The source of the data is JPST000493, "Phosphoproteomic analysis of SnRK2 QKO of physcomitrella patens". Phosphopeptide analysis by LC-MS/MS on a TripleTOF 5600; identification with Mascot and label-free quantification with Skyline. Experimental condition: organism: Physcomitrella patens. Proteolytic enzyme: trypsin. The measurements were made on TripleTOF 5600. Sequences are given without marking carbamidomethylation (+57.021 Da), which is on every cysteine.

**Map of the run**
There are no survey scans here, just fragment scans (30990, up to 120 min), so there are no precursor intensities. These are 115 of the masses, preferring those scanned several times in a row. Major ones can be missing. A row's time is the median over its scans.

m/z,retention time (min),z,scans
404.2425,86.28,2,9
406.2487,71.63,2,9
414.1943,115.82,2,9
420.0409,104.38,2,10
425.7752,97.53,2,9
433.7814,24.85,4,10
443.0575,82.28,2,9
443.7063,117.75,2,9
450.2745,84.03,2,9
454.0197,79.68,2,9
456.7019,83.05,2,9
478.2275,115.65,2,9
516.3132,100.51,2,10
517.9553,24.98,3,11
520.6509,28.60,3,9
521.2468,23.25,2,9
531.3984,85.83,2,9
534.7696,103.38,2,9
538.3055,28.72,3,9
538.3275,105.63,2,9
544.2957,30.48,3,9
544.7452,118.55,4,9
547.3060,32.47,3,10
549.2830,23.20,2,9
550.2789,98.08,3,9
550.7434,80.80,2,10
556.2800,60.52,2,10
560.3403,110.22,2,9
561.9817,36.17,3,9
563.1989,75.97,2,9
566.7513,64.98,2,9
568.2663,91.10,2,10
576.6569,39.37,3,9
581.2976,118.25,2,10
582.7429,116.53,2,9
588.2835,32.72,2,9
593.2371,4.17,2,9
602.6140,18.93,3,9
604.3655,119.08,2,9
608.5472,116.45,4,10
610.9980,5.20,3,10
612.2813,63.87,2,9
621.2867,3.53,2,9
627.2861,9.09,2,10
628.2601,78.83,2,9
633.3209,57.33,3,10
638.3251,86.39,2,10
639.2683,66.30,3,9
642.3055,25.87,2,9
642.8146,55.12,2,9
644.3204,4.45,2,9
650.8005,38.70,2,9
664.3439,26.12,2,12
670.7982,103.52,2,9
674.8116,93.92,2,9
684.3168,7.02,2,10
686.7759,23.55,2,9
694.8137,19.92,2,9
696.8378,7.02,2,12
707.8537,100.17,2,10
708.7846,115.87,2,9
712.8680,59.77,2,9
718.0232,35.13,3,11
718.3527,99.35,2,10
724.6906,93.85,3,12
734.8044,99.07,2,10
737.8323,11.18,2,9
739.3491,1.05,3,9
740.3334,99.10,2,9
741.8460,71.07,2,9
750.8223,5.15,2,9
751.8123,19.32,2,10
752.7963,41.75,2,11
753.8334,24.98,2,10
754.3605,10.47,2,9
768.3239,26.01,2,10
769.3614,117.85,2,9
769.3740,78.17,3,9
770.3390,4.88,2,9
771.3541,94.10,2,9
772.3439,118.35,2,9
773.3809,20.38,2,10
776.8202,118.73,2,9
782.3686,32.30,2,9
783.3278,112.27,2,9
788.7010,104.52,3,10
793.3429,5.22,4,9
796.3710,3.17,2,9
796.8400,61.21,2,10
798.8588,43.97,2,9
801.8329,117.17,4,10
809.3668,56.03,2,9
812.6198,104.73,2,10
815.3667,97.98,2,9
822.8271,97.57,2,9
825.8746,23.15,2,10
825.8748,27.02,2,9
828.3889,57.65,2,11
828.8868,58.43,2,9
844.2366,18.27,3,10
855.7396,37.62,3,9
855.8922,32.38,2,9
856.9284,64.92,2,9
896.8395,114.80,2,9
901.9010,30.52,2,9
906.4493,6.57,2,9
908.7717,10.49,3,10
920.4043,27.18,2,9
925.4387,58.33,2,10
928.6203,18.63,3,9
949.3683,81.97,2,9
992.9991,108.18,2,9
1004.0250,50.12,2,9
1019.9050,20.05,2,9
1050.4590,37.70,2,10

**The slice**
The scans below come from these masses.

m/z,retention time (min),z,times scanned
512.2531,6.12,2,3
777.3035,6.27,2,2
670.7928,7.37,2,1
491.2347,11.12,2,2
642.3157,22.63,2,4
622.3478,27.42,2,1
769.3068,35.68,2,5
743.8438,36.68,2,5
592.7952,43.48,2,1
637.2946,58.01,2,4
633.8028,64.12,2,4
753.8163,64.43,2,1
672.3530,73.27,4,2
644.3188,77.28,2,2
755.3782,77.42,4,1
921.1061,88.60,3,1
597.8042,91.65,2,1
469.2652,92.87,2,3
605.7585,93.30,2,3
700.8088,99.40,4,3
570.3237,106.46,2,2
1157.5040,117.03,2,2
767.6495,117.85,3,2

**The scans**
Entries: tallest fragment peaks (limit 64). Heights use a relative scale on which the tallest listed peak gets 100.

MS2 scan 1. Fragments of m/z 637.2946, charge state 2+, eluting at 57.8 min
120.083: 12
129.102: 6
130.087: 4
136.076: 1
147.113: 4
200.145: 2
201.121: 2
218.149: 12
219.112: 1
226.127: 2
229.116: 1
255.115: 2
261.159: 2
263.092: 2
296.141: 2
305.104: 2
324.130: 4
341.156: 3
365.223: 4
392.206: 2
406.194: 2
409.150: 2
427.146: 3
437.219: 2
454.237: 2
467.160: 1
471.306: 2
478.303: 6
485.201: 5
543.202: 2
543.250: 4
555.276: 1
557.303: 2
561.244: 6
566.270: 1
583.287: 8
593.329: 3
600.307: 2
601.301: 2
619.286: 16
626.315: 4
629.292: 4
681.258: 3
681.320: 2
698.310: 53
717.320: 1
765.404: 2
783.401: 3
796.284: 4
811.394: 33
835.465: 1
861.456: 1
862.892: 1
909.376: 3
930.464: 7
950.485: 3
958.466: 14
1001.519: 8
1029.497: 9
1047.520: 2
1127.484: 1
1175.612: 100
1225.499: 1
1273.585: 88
Candidate peptides:
- S[+79.9663]RDLEDLFAK	0.99
Marked peaks:
y1: 147.113
y2: 218.149
y3: 365.223
y4: 478.303
y5: 593.329
y7: 835.465
y8: 950.485
b5: 681.258
b6: 796.284
b7: 909.376
b9: 1127.484
y1-18: 129.102
y1-17: 130.087
y2-17: 201.121
b2-98: 226.127
b3-98: 341.156
b4-98: 454.237
b5-98: 583.287
b6-98: 698.310
b7-98: 811.394
b7-98(2+): 406.194
b8-98: 958.466
b9-98: 1029.497
parent: 1273.585
imm(F): 120.083

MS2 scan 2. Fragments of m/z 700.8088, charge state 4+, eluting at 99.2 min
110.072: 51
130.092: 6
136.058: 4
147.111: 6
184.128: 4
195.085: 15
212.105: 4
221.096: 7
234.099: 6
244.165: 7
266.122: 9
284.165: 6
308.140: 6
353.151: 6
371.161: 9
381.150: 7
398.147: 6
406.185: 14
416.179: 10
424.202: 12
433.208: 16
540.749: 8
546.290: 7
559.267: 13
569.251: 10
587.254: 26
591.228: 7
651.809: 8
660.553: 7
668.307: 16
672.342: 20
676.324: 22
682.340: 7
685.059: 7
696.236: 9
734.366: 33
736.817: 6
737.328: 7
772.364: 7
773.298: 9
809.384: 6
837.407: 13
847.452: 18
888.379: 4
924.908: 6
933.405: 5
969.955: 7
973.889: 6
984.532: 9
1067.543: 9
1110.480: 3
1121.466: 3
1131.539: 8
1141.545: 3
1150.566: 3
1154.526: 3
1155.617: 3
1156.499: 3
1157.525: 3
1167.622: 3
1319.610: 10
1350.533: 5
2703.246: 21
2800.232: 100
Candidate peptides:
- HGGTAYIHQDGS[+79.9663]EHVM[+15.9949]HLSTINGDK	0.99
Marked peaks:
y1: 147.111
y4: 433.208
y5: 546.290
y7: 734.366
y8: 847.452
y10: 1131.539
y24(3+): 888.379
b2: 195.085
b4: 353.151
b5: 424.202
b6: 587.254
b8: 837.407
b10(2+): 540.749
b11(2+): 569.251
y4-17: 416.179
y10-64: 1067.543
y17-17(2+): 973.889
b3-18: 234.099
b5-18: 406.185
b7-18: 682.340
b14-98(2+): 736.817
parent-98(4+): 676.324
HQ internal: 266.122
HQD internal: 381.150
imm(H): 110.072

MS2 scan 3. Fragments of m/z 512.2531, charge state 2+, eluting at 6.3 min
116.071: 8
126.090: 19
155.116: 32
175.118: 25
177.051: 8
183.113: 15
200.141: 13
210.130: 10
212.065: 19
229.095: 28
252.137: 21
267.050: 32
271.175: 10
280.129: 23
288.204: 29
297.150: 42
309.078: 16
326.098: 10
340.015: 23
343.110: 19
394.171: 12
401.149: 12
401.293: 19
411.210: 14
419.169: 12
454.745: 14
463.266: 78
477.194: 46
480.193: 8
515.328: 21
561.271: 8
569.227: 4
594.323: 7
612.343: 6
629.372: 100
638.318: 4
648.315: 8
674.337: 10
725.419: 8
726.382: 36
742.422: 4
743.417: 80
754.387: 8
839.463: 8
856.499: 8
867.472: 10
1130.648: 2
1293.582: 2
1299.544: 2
Candidate peptides:
- S[+79.9663]LNNNLLR	0.99
Marked peaks:
y1: 175.118
y2: 288.204
y3: 401.293
y4: 515.328
y5: 629.372
y6: 743.417
y7: 856.499
y2-17: 271.175
y5-17: 612.343
y6-17: 726.382
y7-17: 839.463
b2-98: 183.113
b3-98: 297.150
b6-98: 638.318
parent-98(2+): 463.266
NN internal: 229.095

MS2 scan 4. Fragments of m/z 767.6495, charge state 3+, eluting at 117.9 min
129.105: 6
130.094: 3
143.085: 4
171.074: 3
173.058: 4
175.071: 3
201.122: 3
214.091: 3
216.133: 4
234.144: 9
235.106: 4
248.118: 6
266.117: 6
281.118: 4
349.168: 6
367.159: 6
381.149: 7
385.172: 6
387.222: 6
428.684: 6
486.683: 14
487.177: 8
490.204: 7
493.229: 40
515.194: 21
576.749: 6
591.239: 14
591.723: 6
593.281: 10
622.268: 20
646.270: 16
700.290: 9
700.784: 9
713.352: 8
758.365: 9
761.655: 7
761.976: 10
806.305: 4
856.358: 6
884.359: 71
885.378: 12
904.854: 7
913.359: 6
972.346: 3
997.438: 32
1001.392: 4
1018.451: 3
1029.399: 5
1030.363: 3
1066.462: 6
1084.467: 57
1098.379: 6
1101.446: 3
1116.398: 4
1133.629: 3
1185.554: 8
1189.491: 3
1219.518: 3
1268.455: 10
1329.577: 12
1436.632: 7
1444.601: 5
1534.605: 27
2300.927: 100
Candidate peptides:
- HQHSS[+79.9663]SLDGSTSLDFEGSDSK	0.45
- HQHSSS[+79.9663]LDGSTSLDFEGSDSK	0.35
- HQHS[+79.9663]SSLDGSTSLDFEGSDSK	0.15
Marked peaks, assuming the first:
y2: 234.144
y3: 349.168
y5: 493.229
y6: 622.268
y7(2+): 385.172
y8: 884.359
y9: 997.438
y10: 1084.467
y13: 1329.577
y14: 1444.601
b8: 972.346
b8(2+): 486.683
b9(2+): 515.194
b10: 1116.398
b16(2+): 904.854
y2-18: 216.133
y10-18: 1066.462
b2-18: 248.118
b6-98: 646.270
b10-98: 1018.451
b10-18: 1098.379
b13-18(2+): 700.290
b13-17(2+): 700.784
parent-18(3+): 761.655
parent-17(3+): 761.976
parent: 2300.927
SL internal: 201.122

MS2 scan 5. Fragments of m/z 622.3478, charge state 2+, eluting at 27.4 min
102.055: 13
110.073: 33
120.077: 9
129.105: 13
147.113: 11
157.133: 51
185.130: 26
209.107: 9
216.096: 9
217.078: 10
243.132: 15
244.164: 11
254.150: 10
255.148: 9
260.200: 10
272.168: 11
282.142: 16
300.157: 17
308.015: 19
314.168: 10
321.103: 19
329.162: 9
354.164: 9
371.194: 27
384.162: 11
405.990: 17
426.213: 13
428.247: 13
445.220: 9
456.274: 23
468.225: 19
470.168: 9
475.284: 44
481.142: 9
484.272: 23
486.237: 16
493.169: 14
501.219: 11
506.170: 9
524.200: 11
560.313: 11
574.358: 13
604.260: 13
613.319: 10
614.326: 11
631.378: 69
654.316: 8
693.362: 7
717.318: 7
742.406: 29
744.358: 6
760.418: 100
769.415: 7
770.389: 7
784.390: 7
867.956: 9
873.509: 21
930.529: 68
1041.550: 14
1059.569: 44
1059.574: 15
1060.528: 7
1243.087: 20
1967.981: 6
Candidate peptides:
- ALEGIEGVSQIK	0.99
Marked peaks:
y1: 147.113
y2: 260.200
y4: 475.284
y5: 574.358
y6: 631.378
y7: 760.418
y8: 873.509
y9: 930.529
y10: 1059.569
b2: 185.130
b3: 314.168
b4: 371.194
b5: 484.272
b6: 613.319
b8: 769.415
y7-18: 742.406
y8-18(2+): 428.247
y10-18: 1041.550
a2: 157.133
SQ internal: 216.096
LE internal: 243.132
LEG-18 internal: 282.142
LEG internal: 300.157
imm(E): 102.055

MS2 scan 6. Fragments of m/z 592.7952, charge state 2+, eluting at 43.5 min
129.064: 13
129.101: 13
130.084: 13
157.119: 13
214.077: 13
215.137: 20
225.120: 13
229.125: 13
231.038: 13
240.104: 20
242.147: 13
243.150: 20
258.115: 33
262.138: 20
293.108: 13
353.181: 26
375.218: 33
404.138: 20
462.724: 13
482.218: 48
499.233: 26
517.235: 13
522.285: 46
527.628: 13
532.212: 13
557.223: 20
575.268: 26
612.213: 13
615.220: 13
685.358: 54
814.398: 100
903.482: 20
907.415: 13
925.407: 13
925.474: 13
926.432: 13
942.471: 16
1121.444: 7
Candidate peptides:
- ELQEYFLDK	0.99
Marked peaks:
y2: 262.138
y3: 375.218
y4: 522.285
y5: 685.358
y6: 814.398
y7: 942.471
y1-18: 129.101
y1-17: 130.084
y7-18(2+): 462.724
b2-18: 225.120
b3-18: 353.181
b4-18: 482.218
a2: 215.137
LQ internal: 242.147

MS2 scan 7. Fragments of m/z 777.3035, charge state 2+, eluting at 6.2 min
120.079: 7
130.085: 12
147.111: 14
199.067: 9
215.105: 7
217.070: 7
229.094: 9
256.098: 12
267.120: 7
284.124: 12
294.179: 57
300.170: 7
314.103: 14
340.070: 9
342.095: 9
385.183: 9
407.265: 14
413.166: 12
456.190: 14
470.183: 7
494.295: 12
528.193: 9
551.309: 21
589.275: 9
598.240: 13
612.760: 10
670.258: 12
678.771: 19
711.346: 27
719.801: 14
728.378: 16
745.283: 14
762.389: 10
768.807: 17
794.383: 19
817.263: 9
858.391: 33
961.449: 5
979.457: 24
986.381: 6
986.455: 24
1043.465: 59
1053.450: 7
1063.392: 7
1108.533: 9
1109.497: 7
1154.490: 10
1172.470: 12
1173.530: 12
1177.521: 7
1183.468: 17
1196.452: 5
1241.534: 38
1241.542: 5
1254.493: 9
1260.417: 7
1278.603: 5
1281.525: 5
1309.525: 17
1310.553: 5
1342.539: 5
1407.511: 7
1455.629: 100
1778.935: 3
Candidate peptides:
- VDS[+79.9663]EGQM[+15.9949]CGSIFK	0.99
Marked peaks:
y1: 147.111
y2: 294.179
y3: 407.265
y4: 494.295
y5: 551.309
y6: 711.346
y7: 858.391
y8: 986.455
y9: 1043.465
y11(2+): 670.258
b2: 215.105
b11: 1260.417
b12: 1407.511
y1-17: 130.085
y7-64: 794.383
y10-18: 1154.490
y11-98: 1241.534
y12-98(2+): 678.771
b3-98: 284.124
b4-98: 413.166
b5-98: 470.183
b6-98: 598.240
b7-98: 745.283
b12-98: 1309.525
imm(F): 120.079

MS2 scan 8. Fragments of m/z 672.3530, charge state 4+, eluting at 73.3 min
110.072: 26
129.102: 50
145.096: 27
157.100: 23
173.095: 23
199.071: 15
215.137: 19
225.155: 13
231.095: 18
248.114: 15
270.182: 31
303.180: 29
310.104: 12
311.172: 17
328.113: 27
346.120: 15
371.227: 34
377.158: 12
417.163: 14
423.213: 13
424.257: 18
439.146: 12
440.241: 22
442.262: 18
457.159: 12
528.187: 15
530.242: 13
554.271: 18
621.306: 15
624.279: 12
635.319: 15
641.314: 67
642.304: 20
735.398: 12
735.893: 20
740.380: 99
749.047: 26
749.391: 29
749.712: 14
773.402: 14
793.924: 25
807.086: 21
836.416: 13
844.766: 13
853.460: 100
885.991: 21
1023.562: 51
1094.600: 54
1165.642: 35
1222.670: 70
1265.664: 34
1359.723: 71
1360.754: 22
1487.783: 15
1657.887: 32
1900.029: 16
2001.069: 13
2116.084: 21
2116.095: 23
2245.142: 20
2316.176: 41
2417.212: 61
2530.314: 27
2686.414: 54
Candidate peptides:
- GVITAEDTELAVQHGAAGIIVSNHGAR	0.99
Marked peaks:
y3: 303.180
y4: 440.241
y5: 554.271
y6: 641.314
y7: 740.380
y8: 853.460
y10: 1023.562
y11: 1094.600
y12: 1165.642
y13: 1222.670
y14: 1359.723
y15: 1487.783
y16(2+): 793.924
y17: 1657.887
y18(2+): 885.991
y19: 1900.029
y20: 2001.069
y21: 2116.095
y22: 2245.142
y22(3+): 749.047
y23: 2316.176
y24: 2417.212
y25: 2530.314
y25(2+): 1265.664
b2: 157.100
b3: 270.182
b4: 371.227
b5: 442.262
y4-17: 423.213
y6-17: 624.279
y15-18(2+): 735.398
y15-17(2+): 735.893
b5-18: 424.257
a2: 129.102
IT internal: 215.137
TAED internal: 417.163
imm(H): 110.072

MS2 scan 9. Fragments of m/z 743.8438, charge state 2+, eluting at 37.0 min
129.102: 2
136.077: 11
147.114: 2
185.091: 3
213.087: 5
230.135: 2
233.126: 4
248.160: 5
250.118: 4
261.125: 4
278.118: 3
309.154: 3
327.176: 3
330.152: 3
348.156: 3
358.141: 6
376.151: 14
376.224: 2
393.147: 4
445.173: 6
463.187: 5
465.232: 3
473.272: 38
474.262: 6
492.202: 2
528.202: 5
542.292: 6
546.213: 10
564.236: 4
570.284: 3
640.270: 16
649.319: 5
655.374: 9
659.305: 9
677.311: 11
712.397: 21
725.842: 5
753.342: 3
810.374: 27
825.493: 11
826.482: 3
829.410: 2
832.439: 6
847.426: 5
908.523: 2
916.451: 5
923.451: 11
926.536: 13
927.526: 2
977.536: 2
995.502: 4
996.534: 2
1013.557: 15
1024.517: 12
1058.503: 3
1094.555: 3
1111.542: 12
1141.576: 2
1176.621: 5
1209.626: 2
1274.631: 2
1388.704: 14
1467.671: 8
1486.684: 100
Candidate peptides:
- DPYSTLGLS[+79.9663]PGATK	0.99
Marked peaks:
y1: 147.114
y2: 248.160
y4: 376.224
y5: 473.272
y6: 640.270
y7: 753.342
y8: 810.374
y9: 923.451
y10: 1024.517
y11: 1111.542
b2: 213.087
b3: 376.151
b4: 463.187
b5: 564.236
b6: 677.311
b8: 847.426
y1-18: 129.102
y6-98: 542.292
y7-98: 655.374
y8-98: 712.397
y9-98: 825.493
y10-98: 926.536
y11-98: 1013.557
y12-98: 1176.621
b3-18: 358.141
b4-18: 445.173
b5-18: 546.213
b6-18: 659.305
b8-18: 829.410
b9-98: 916.451
a2: 185.091
a3: 348.156
a6: 649.319
parent: 1486.684
PY internal: 261.125
YSTL internal: 465.232
imm(Y): 136.077

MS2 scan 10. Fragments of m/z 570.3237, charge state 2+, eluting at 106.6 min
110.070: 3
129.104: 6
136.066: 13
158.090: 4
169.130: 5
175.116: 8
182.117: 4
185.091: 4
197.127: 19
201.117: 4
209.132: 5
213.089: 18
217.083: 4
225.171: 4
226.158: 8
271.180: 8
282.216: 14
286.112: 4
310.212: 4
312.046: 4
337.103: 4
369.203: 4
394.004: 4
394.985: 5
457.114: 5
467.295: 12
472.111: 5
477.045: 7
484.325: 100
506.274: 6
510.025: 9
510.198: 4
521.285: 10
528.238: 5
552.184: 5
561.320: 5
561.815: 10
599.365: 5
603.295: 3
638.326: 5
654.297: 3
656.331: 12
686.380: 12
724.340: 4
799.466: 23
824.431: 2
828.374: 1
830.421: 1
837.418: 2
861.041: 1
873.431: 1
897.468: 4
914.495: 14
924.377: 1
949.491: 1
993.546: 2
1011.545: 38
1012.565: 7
Candidate peptides:
- KPDLSDPVLR	0.99
Marked peaks:
y1: 175.116
y4: 484.325
y6: 686.380
y7: 799.466
y8: 914.495
y9: 1011.545
y9(2+): 506.274
b2: 226.158
b6: 656.331
y1-17: 158.090
y2-17: 271.180
y4-17: 467.295
y8-17: 897.468
y9-18: 993.546
b2-17: 209.132
b6-18: 638.326
parent-18(2+): 561.320
parent-17(2+): 561.815
PV internal: 197.127
PVL internal: 310.212

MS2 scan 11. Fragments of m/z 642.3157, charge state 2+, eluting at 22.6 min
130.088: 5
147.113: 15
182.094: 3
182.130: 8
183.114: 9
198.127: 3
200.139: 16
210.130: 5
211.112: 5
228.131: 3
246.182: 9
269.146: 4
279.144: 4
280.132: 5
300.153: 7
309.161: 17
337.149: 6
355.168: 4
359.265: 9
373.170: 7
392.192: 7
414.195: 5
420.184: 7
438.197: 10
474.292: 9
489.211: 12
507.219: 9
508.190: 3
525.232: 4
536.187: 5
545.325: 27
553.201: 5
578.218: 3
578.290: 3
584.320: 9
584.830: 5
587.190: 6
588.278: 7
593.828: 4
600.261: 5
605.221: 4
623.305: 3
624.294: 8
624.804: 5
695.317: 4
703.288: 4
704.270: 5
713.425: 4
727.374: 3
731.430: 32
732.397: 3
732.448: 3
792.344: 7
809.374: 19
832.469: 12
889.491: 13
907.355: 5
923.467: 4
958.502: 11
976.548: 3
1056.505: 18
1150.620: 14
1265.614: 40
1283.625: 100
Candidate peptides:
- QVS[+79.9663]GTSVADIVK	0.99
Marked peaks:
y1: 147.113
y2: 246.182
y3: 359.265
y4: 474.292
y5: 545.325
y7: 731.430
y8: 832.469
y9: 889.491
y10: 1056.505
y11(2+): 578.290
b2: 228.131
b5: 553.201
y1-17: 130.088
y7-18: 713.425
y10-98: 958.502
b2-17: 211.112
b8-18: 792.344
b9-18: 907.355
a2: 200.139
parent: 1283.625
ADI internal: 300.153
SVAD internal: 373.170

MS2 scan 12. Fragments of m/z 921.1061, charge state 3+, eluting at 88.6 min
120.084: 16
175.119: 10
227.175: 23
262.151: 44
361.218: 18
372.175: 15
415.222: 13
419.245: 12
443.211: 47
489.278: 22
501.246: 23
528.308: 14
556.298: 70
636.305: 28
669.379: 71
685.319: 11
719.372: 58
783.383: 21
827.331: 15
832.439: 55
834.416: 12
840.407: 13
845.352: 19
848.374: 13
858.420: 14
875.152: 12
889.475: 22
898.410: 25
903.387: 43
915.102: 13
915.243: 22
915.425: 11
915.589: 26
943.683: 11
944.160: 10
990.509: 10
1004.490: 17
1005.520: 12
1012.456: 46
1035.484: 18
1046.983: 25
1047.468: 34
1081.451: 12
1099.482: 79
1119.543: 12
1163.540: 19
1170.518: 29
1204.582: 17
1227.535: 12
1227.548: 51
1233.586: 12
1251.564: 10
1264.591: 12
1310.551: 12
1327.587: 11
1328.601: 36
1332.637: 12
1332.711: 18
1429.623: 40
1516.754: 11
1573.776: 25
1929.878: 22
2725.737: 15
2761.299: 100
Candidate peptides:
- IAEELIYGTENVTTGASNDFM[+15.9949]QVSR	0.99
Marked peaks:
y1: 175.119
y2: 262.151
y3: 361.218
y4: 489.278
y5: 636.305
y6: 783.383
y7: 898.410
y8: 1012.456
y9: 1099.482
y10: 1170.518
y11: 1227.548
y12: 1328.601
y13: 1429.623
y18: 1929.878
y19(2+): 1046.983
b4: 443.211
b5: 556.298
b6: 669.379
b7: 832.439
b8: 889.475
b9: 990.509
b10: 1119.543
b11: 1233.586
y9-64: 1035.484
y11-64: 1163.540
y12-64: 1264.591
b14-18: 1516.754
b15-18: 1573.776
parent-18(3+): 915.102
parent-17(3+): 915.425
parent: 2761.299
LI internal: 227.175
EEL internal: 372.175
imm(F): 120.084

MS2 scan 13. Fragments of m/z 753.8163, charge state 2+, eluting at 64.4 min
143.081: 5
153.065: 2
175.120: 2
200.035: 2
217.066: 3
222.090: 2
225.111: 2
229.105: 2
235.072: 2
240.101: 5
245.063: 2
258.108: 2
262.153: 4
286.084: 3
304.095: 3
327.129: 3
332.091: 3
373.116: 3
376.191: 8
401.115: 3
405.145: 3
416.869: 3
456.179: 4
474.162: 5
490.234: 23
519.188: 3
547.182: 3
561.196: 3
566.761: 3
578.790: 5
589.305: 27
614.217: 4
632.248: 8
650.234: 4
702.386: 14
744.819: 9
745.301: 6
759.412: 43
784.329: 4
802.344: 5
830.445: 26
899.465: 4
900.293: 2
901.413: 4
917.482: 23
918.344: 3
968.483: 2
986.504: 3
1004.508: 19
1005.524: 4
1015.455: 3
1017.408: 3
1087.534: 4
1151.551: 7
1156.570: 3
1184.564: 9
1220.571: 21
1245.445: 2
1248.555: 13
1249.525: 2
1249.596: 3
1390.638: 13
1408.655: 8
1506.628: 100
Candidate peptides:
- TSS[+79.9663]M[+15.9949]SSAGLVNNSR	0.80
- TS[+79.9663]SM[+15.9949]SSAGLVNNSR	0.10
- T[+79.9663]SSM[+15.9949]SSAGLVNNSR	0.05
Marked peaks, assuming the first:
y1: 175.120
y2: 262.153
y3: 376.191
y4: 490.234
y5: 589.305
y6: 702.386
y7: 759.412
y8: 830.445
y9: 917.482
y10: 1004.508
y11: 1151.551
b9: 918.344
b10: 1017.408
y9-18: 899.465
y10-18: 986.504
y12-98: 1220.571
b3-98: 258.108
b4-98: 405.145
b7-98: 650.234
parent-18(2+): 744.819
parent-17(2+): 745.301
parent: 1506.628

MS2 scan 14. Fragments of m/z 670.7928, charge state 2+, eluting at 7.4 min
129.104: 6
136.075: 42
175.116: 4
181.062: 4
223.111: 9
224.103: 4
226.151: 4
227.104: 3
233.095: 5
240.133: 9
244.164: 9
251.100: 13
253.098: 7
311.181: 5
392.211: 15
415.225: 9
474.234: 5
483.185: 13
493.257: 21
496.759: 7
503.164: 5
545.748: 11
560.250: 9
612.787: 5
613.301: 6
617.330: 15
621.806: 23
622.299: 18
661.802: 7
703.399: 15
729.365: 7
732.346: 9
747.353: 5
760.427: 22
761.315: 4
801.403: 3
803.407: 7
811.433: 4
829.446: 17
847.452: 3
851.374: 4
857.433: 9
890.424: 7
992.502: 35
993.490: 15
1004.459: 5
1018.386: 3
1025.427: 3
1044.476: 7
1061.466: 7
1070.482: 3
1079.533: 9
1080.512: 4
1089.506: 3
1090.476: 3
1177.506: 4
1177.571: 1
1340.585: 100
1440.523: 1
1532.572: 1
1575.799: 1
Candidate peptides:
- YSYS[+79.9663]GPLTSSAK	0.99
Marked peaks:
y4: 392.211
y5: 493.257
y7: 703.399
y8: 760.427
y10: 1090.476
y10(2+): 545.748
y11: 1177.506
b2: 251.100
y9-98: 829.446
y9-98(2+): 415.225
y10-98: 992.502
y10-98(2+): 496.759
y11-98: 1079.533
b2-18: 233.095
b4-98: 483.185
b8-98: 851.374
b9-18: 1018.386
a2: 223.111
parent-98(2+): 621.806
imm(Y): 136.075

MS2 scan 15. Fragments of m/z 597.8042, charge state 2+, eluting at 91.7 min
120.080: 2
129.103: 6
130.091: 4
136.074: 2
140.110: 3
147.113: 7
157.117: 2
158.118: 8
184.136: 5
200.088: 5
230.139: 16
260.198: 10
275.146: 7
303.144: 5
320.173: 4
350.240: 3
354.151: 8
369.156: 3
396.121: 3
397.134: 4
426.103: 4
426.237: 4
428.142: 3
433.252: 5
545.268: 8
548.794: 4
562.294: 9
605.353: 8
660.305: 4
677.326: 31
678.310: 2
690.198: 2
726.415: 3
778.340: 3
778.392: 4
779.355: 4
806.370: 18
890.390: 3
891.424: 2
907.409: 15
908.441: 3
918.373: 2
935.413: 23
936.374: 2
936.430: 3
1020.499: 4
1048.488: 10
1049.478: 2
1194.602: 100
Candidate peptides:
- RYLEDEELK	0.99
Marked peaks:
y1: 147.113
y2: 260.198
b2: 320.173
b4: 562.294
b5: 677.326
b6: 806.370
b7: 935.413
b8: 1048.488
y1-18: 129.103
y8-18: 1020.499
b2-17: 303.144
b4-17: 545.268
b5-17: 660.305
parent: 1194.602
imm(Y): 136.074

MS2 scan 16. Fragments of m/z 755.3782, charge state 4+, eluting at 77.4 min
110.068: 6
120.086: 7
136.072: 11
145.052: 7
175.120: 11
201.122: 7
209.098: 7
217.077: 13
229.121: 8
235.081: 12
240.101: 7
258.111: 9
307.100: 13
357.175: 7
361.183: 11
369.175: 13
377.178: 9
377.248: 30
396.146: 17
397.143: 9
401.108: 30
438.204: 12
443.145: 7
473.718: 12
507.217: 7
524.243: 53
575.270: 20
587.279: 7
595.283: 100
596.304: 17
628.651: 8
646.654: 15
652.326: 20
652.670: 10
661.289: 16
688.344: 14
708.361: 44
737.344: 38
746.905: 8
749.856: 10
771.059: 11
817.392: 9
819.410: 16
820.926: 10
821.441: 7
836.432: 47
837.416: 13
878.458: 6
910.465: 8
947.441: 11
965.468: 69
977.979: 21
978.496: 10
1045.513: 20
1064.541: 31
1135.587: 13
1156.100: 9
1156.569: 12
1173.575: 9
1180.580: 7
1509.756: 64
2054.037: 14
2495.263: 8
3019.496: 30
Candidate peptides:
- HATQHIEEVKPDGVVNEAVEQIAYADR	0.99
Marked peaks:
y1: 175.120
y3: 361.183
y4: 524.243
y5: 595.283
y6: 708.361
y7: 836.432
y8: 965.468
y9: 1064.541
y10: 1135.587
b4: 438.204
b5: 575.270
b6: 688.344
b7: 817.392
b8(2+): 473.718
b9: 1045.513
b15(2+): 820.926
b17(3+): 628.651
b18(2+): 977.979
b18(3+): 652.326
b19: 2054.037
b21(3+): 771.059
b23: 2495.263
b25(3+): 910.465
y4-17: 507.217
y7-17: 819.410
y8-18: 947.441
y18-18(2+): 978.496
b10-17: 1156.569
parent(2+): 1509.756
EV internal: 229.121
EQ internal: 258.111
VEQ internal: 357.175
PDGV internal: 369.175

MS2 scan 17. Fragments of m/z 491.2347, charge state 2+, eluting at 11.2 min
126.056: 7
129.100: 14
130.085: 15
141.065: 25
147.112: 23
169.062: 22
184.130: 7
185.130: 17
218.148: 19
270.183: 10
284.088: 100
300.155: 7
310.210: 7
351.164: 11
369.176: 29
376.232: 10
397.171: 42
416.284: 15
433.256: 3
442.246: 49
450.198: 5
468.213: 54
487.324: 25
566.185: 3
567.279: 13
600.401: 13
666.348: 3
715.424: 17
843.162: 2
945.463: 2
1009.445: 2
Candidate peptides:
- [+42.0106]-S[+79.9663]GDLAVVAK	0.99
Marked peaks:
y1: 147.112
y2: 218.148
y4: 416.284
y5: 487.324
y6: 600.401
y7: 715.424
b5: 566.185
y1-18: 129.100
y1-17: 130.085
b2-98: 169.062
b3-98: 284.088
b4-98: 397.171
b5-98: 468.213
b6-98: 567.279
b7-98: 666.348
parent-98(2+): 442.246
DLA internal: 300.155

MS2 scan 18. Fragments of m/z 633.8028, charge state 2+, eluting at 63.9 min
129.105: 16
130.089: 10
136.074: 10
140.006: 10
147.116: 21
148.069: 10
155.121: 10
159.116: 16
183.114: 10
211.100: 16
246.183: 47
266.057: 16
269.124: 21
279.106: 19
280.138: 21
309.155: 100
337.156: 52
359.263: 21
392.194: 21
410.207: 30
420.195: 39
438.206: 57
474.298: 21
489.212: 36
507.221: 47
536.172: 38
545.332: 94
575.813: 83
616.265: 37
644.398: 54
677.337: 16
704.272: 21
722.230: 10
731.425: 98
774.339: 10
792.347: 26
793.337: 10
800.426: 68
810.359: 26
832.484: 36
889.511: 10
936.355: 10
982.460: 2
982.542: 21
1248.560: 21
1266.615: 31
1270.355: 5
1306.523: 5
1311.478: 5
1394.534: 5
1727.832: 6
Relative to scan 11, the neutral mass is about 17.03 Da lighter. Recurring here: scan 11's y2, y3, y4, y5, y7, y8 and y9. Moved by the same mass: that scan's b5 to 536.172.
Candidate peptides:
- [-17.0265]-QVS[+79.9663]GTSVADIVK	0.99
Marked peaks:
y2: 246.183
y3: 359.263
y4: 474.298
y5: 545.332
y6: 644.398
y7: 731.425
y8: 832.484
y9: 889.511
b5: 536.172
y1-17: 130.089
b4-98: 337.156
b5-98: 438.206
b7-18: 704.272
b9-98: 810.359
a2: 183.114

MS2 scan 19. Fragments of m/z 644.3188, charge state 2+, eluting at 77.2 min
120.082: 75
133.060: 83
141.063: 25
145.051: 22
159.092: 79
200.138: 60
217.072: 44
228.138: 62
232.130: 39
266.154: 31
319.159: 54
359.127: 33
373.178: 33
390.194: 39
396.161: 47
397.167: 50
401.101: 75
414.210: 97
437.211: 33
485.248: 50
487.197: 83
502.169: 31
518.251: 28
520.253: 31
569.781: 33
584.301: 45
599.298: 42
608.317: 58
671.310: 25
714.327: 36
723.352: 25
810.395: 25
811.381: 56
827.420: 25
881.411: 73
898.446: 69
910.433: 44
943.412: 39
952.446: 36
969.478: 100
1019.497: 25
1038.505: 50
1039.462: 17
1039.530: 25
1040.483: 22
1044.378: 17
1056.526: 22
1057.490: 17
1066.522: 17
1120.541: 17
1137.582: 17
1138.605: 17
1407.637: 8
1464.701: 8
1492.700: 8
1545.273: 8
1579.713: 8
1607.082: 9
Candidate peptides:
- NIWANDLAASVN	0.99
Marked peaks:
y1: 133.060
y2: 232.130
y3: 319.159
y4: 390.194
b2: 228.138
b3: 414.210
b4: 485.248
b5: 599.298
b6: 714.327
b7: 827.420
b8: 898.446
b9: 969.478
b10: 1056.526
y4-17: 373.178
b8-17: 881.411
b9-17: 952.446
b10-18: 1038.505
b11-18: 1137.582
a2: 200.138
WAND internal: 487.197
imm(W): 159.092

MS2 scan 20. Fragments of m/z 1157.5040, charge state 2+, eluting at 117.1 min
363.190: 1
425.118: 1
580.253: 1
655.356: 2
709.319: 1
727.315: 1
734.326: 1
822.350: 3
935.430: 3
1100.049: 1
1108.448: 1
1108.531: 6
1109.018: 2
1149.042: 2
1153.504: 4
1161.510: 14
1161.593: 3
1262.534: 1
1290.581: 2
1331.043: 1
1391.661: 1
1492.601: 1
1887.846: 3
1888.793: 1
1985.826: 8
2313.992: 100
Candidate peptides:
- SLQPTQS[+79.9663]TTEPEIQSDESEK	0.35
- SLQPTQSTT[+79.9663]EPEIQSDESEK	0.30
- SLQPTQST[+79.9663]TEPEIQSDESEK	0.20
Marked peaks, assuming the first:
y3: 363.190
y8: 935.430
y10: 1161.510
y11: 1290.581
y16: 1888.793
y17: 1985.826
b6: 655.356
b7: 822.350
b10: 1153.504
y17-98: 1887.846
parent-98(2+): 1108.531

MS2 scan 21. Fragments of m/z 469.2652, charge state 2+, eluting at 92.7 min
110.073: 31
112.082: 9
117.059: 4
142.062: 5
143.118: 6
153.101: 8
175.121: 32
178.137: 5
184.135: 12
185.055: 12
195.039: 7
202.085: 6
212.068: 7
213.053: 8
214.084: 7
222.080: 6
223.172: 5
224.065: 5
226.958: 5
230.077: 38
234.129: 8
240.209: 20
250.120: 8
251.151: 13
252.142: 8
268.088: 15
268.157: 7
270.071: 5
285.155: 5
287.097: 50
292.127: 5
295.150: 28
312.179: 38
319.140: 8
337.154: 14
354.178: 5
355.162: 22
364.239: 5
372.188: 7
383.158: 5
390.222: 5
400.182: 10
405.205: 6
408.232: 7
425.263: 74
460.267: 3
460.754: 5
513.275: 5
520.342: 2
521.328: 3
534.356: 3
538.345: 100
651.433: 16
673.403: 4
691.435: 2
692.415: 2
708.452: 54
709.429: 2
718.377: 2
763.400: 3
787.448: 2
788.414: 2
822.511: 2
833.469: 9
Candidate peptides:
- ERNILHR	0.45
- SGTPGIHIR	0.10
Marked peaks, assuming the first:
y1: 175.121
y2: 312.179
y3: 425.263
y4: 538.345
b4: 513.275
y2-17: 295.150
y3-17: 408.232
y4-17: 521.328
parent-18(2+): 460.267
parent-17(2+): 460.754
LH internal: 251.151
imm(H): 110.073

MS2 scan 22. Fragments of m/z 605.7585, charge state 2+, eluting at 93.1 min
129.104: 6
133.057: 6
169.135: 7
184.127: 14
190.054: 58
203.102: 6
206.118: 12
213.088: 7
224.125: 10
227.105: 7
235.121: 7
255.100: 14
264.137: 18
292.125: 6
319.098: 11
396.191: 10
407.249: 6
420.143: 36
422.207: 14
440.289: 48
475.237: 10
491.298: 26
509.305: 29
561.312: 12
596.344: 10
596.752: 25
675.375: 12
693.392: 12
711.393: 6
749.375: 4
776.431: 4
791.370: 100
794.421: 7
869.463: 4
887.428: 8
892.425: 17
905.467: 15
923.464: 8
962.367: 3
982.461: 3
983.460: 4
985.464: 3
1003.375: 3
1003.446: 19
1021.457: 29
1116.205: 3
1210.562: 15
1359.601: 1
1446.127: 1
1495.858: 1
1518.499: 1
Candidate peptides:
- [+42.0106]-M[+15.9949]ETPSS[+79.9663]PPVK	0.95
Marked peaks:
y4: 440.289
y7: 791.370
y7(2+): 396.191
y8: 892.425
y9: 1021.457
b1: 190.054
b2: 319.098
b3: 420.143
y1-18: 129.104
y5-98: 509.305
y6-98: 596.344
y7-98: 693.392
y9-18: 1003.446
b2-64: 255.100
parent-18(2+): 596.752

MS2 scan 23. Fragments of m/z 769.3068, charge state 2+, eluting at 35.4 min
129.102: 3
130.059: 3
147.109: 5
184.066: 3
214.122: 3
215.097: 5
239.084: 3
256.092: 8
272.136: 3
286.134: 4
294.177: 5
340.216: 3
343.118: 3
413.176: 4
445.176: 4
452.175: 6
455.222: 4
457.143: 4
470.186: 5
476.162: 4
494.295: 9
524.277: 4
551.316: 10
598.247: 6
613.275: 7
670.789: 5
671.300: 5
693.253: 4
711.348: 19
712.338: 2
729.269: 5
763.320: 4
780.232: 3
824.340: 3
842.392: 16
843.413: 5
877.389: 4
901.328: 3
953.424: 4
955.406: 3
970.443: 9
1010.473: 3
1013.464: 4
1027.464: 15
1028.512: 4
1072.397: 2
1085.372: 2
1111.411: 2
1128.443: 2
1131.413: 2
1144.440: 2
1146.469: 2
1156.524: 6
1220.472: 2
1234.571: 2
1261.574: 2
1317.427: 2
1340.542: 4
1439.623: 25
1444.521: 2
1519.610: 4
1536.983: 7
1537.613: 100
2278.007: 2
Relative to scan 7, the neutral mass is about 15.99 Da lighter. Recurring here: that scan's y2, y4, y5 and y6. Moved by the same mass: scan 7's y7 to 842.392, y8 to 970.443, y9 to 1027.464.
Candidate peptides:
- VDS[+79.9663]EGQMCGSIFK	0.99
Marked peaks:
y2: 294.177
y4: 494.295
y5: 551.316
y6: 711.348
y7: 842.392
y8: 970.443
y9: 1027.464
y10: 1156.524
y1-18: 129.102
y8-17: 953.424
y11-98(2+): 613.275
y12-98: 1340.542
y12-98(2+): 670.789
b5-98: 470.186
b6-98: 598.247

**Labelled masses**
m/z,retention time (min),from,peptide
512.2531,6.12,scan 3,S[+79.9663]LNNNLLR
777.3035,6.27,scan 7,VDS[+79.9663]EGQM[+15.9949]CGSIFK
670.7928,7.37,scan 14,YSYS[+79.9663]GPLTSSAK
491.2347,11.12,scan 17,[+42.0106]-S[+79.9663]GDLAVVAK
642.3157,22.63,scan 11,QVS[+79.9663]GTSVADIVK
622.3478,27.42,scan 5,ALEGIEGVSQIK
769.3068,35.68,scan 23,VDS[+79.9663]EGQMCGSIFK
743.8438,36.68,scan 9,DPYSTLGLS[+79.9663]PGATK
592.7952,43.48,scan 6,ELQEYFLDK
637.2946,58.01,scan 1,S[+79.9663]RDLEDLFAK
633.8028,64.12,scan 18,[-17.0265]-QVS[+79.9663]GTSVADIVK
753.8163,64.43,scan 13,TSS[+79.9663]M[+15.9949]SSAGLVNNSR (site uncertain)
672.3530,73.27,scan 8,GVITAEDTELAVQHGAAGIIVSNHGAR
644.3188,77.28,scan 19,NIWANDLAASVN
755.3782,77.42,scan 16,HATQHIEEVKPDGVVNEAVEQIAYADR
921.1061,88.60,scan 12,IAEELIYGTENVTTGASNDFM[+15.9949]QVSR
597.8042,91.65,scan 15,RYLEDEELK
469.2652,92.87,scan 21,ERNILHR (only a guess)
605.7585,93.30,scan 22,[+42.0106]-M[+15.9949]ETPSS[+79.9663]PPVK
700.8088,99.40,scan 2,HGGTAYIHQDGS[+79.9663]EHVM[+15.9949]HLSTINGDK
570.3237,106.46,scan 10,KPDLSDPVLR
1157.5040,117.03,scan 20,SLQPTQS[+79.9663]TTEPEIQSDESEK (site uncertain)
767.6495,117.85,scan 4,HQHSS[+79.9663]SLDGSTSLDFEGSDSK (site uncertain)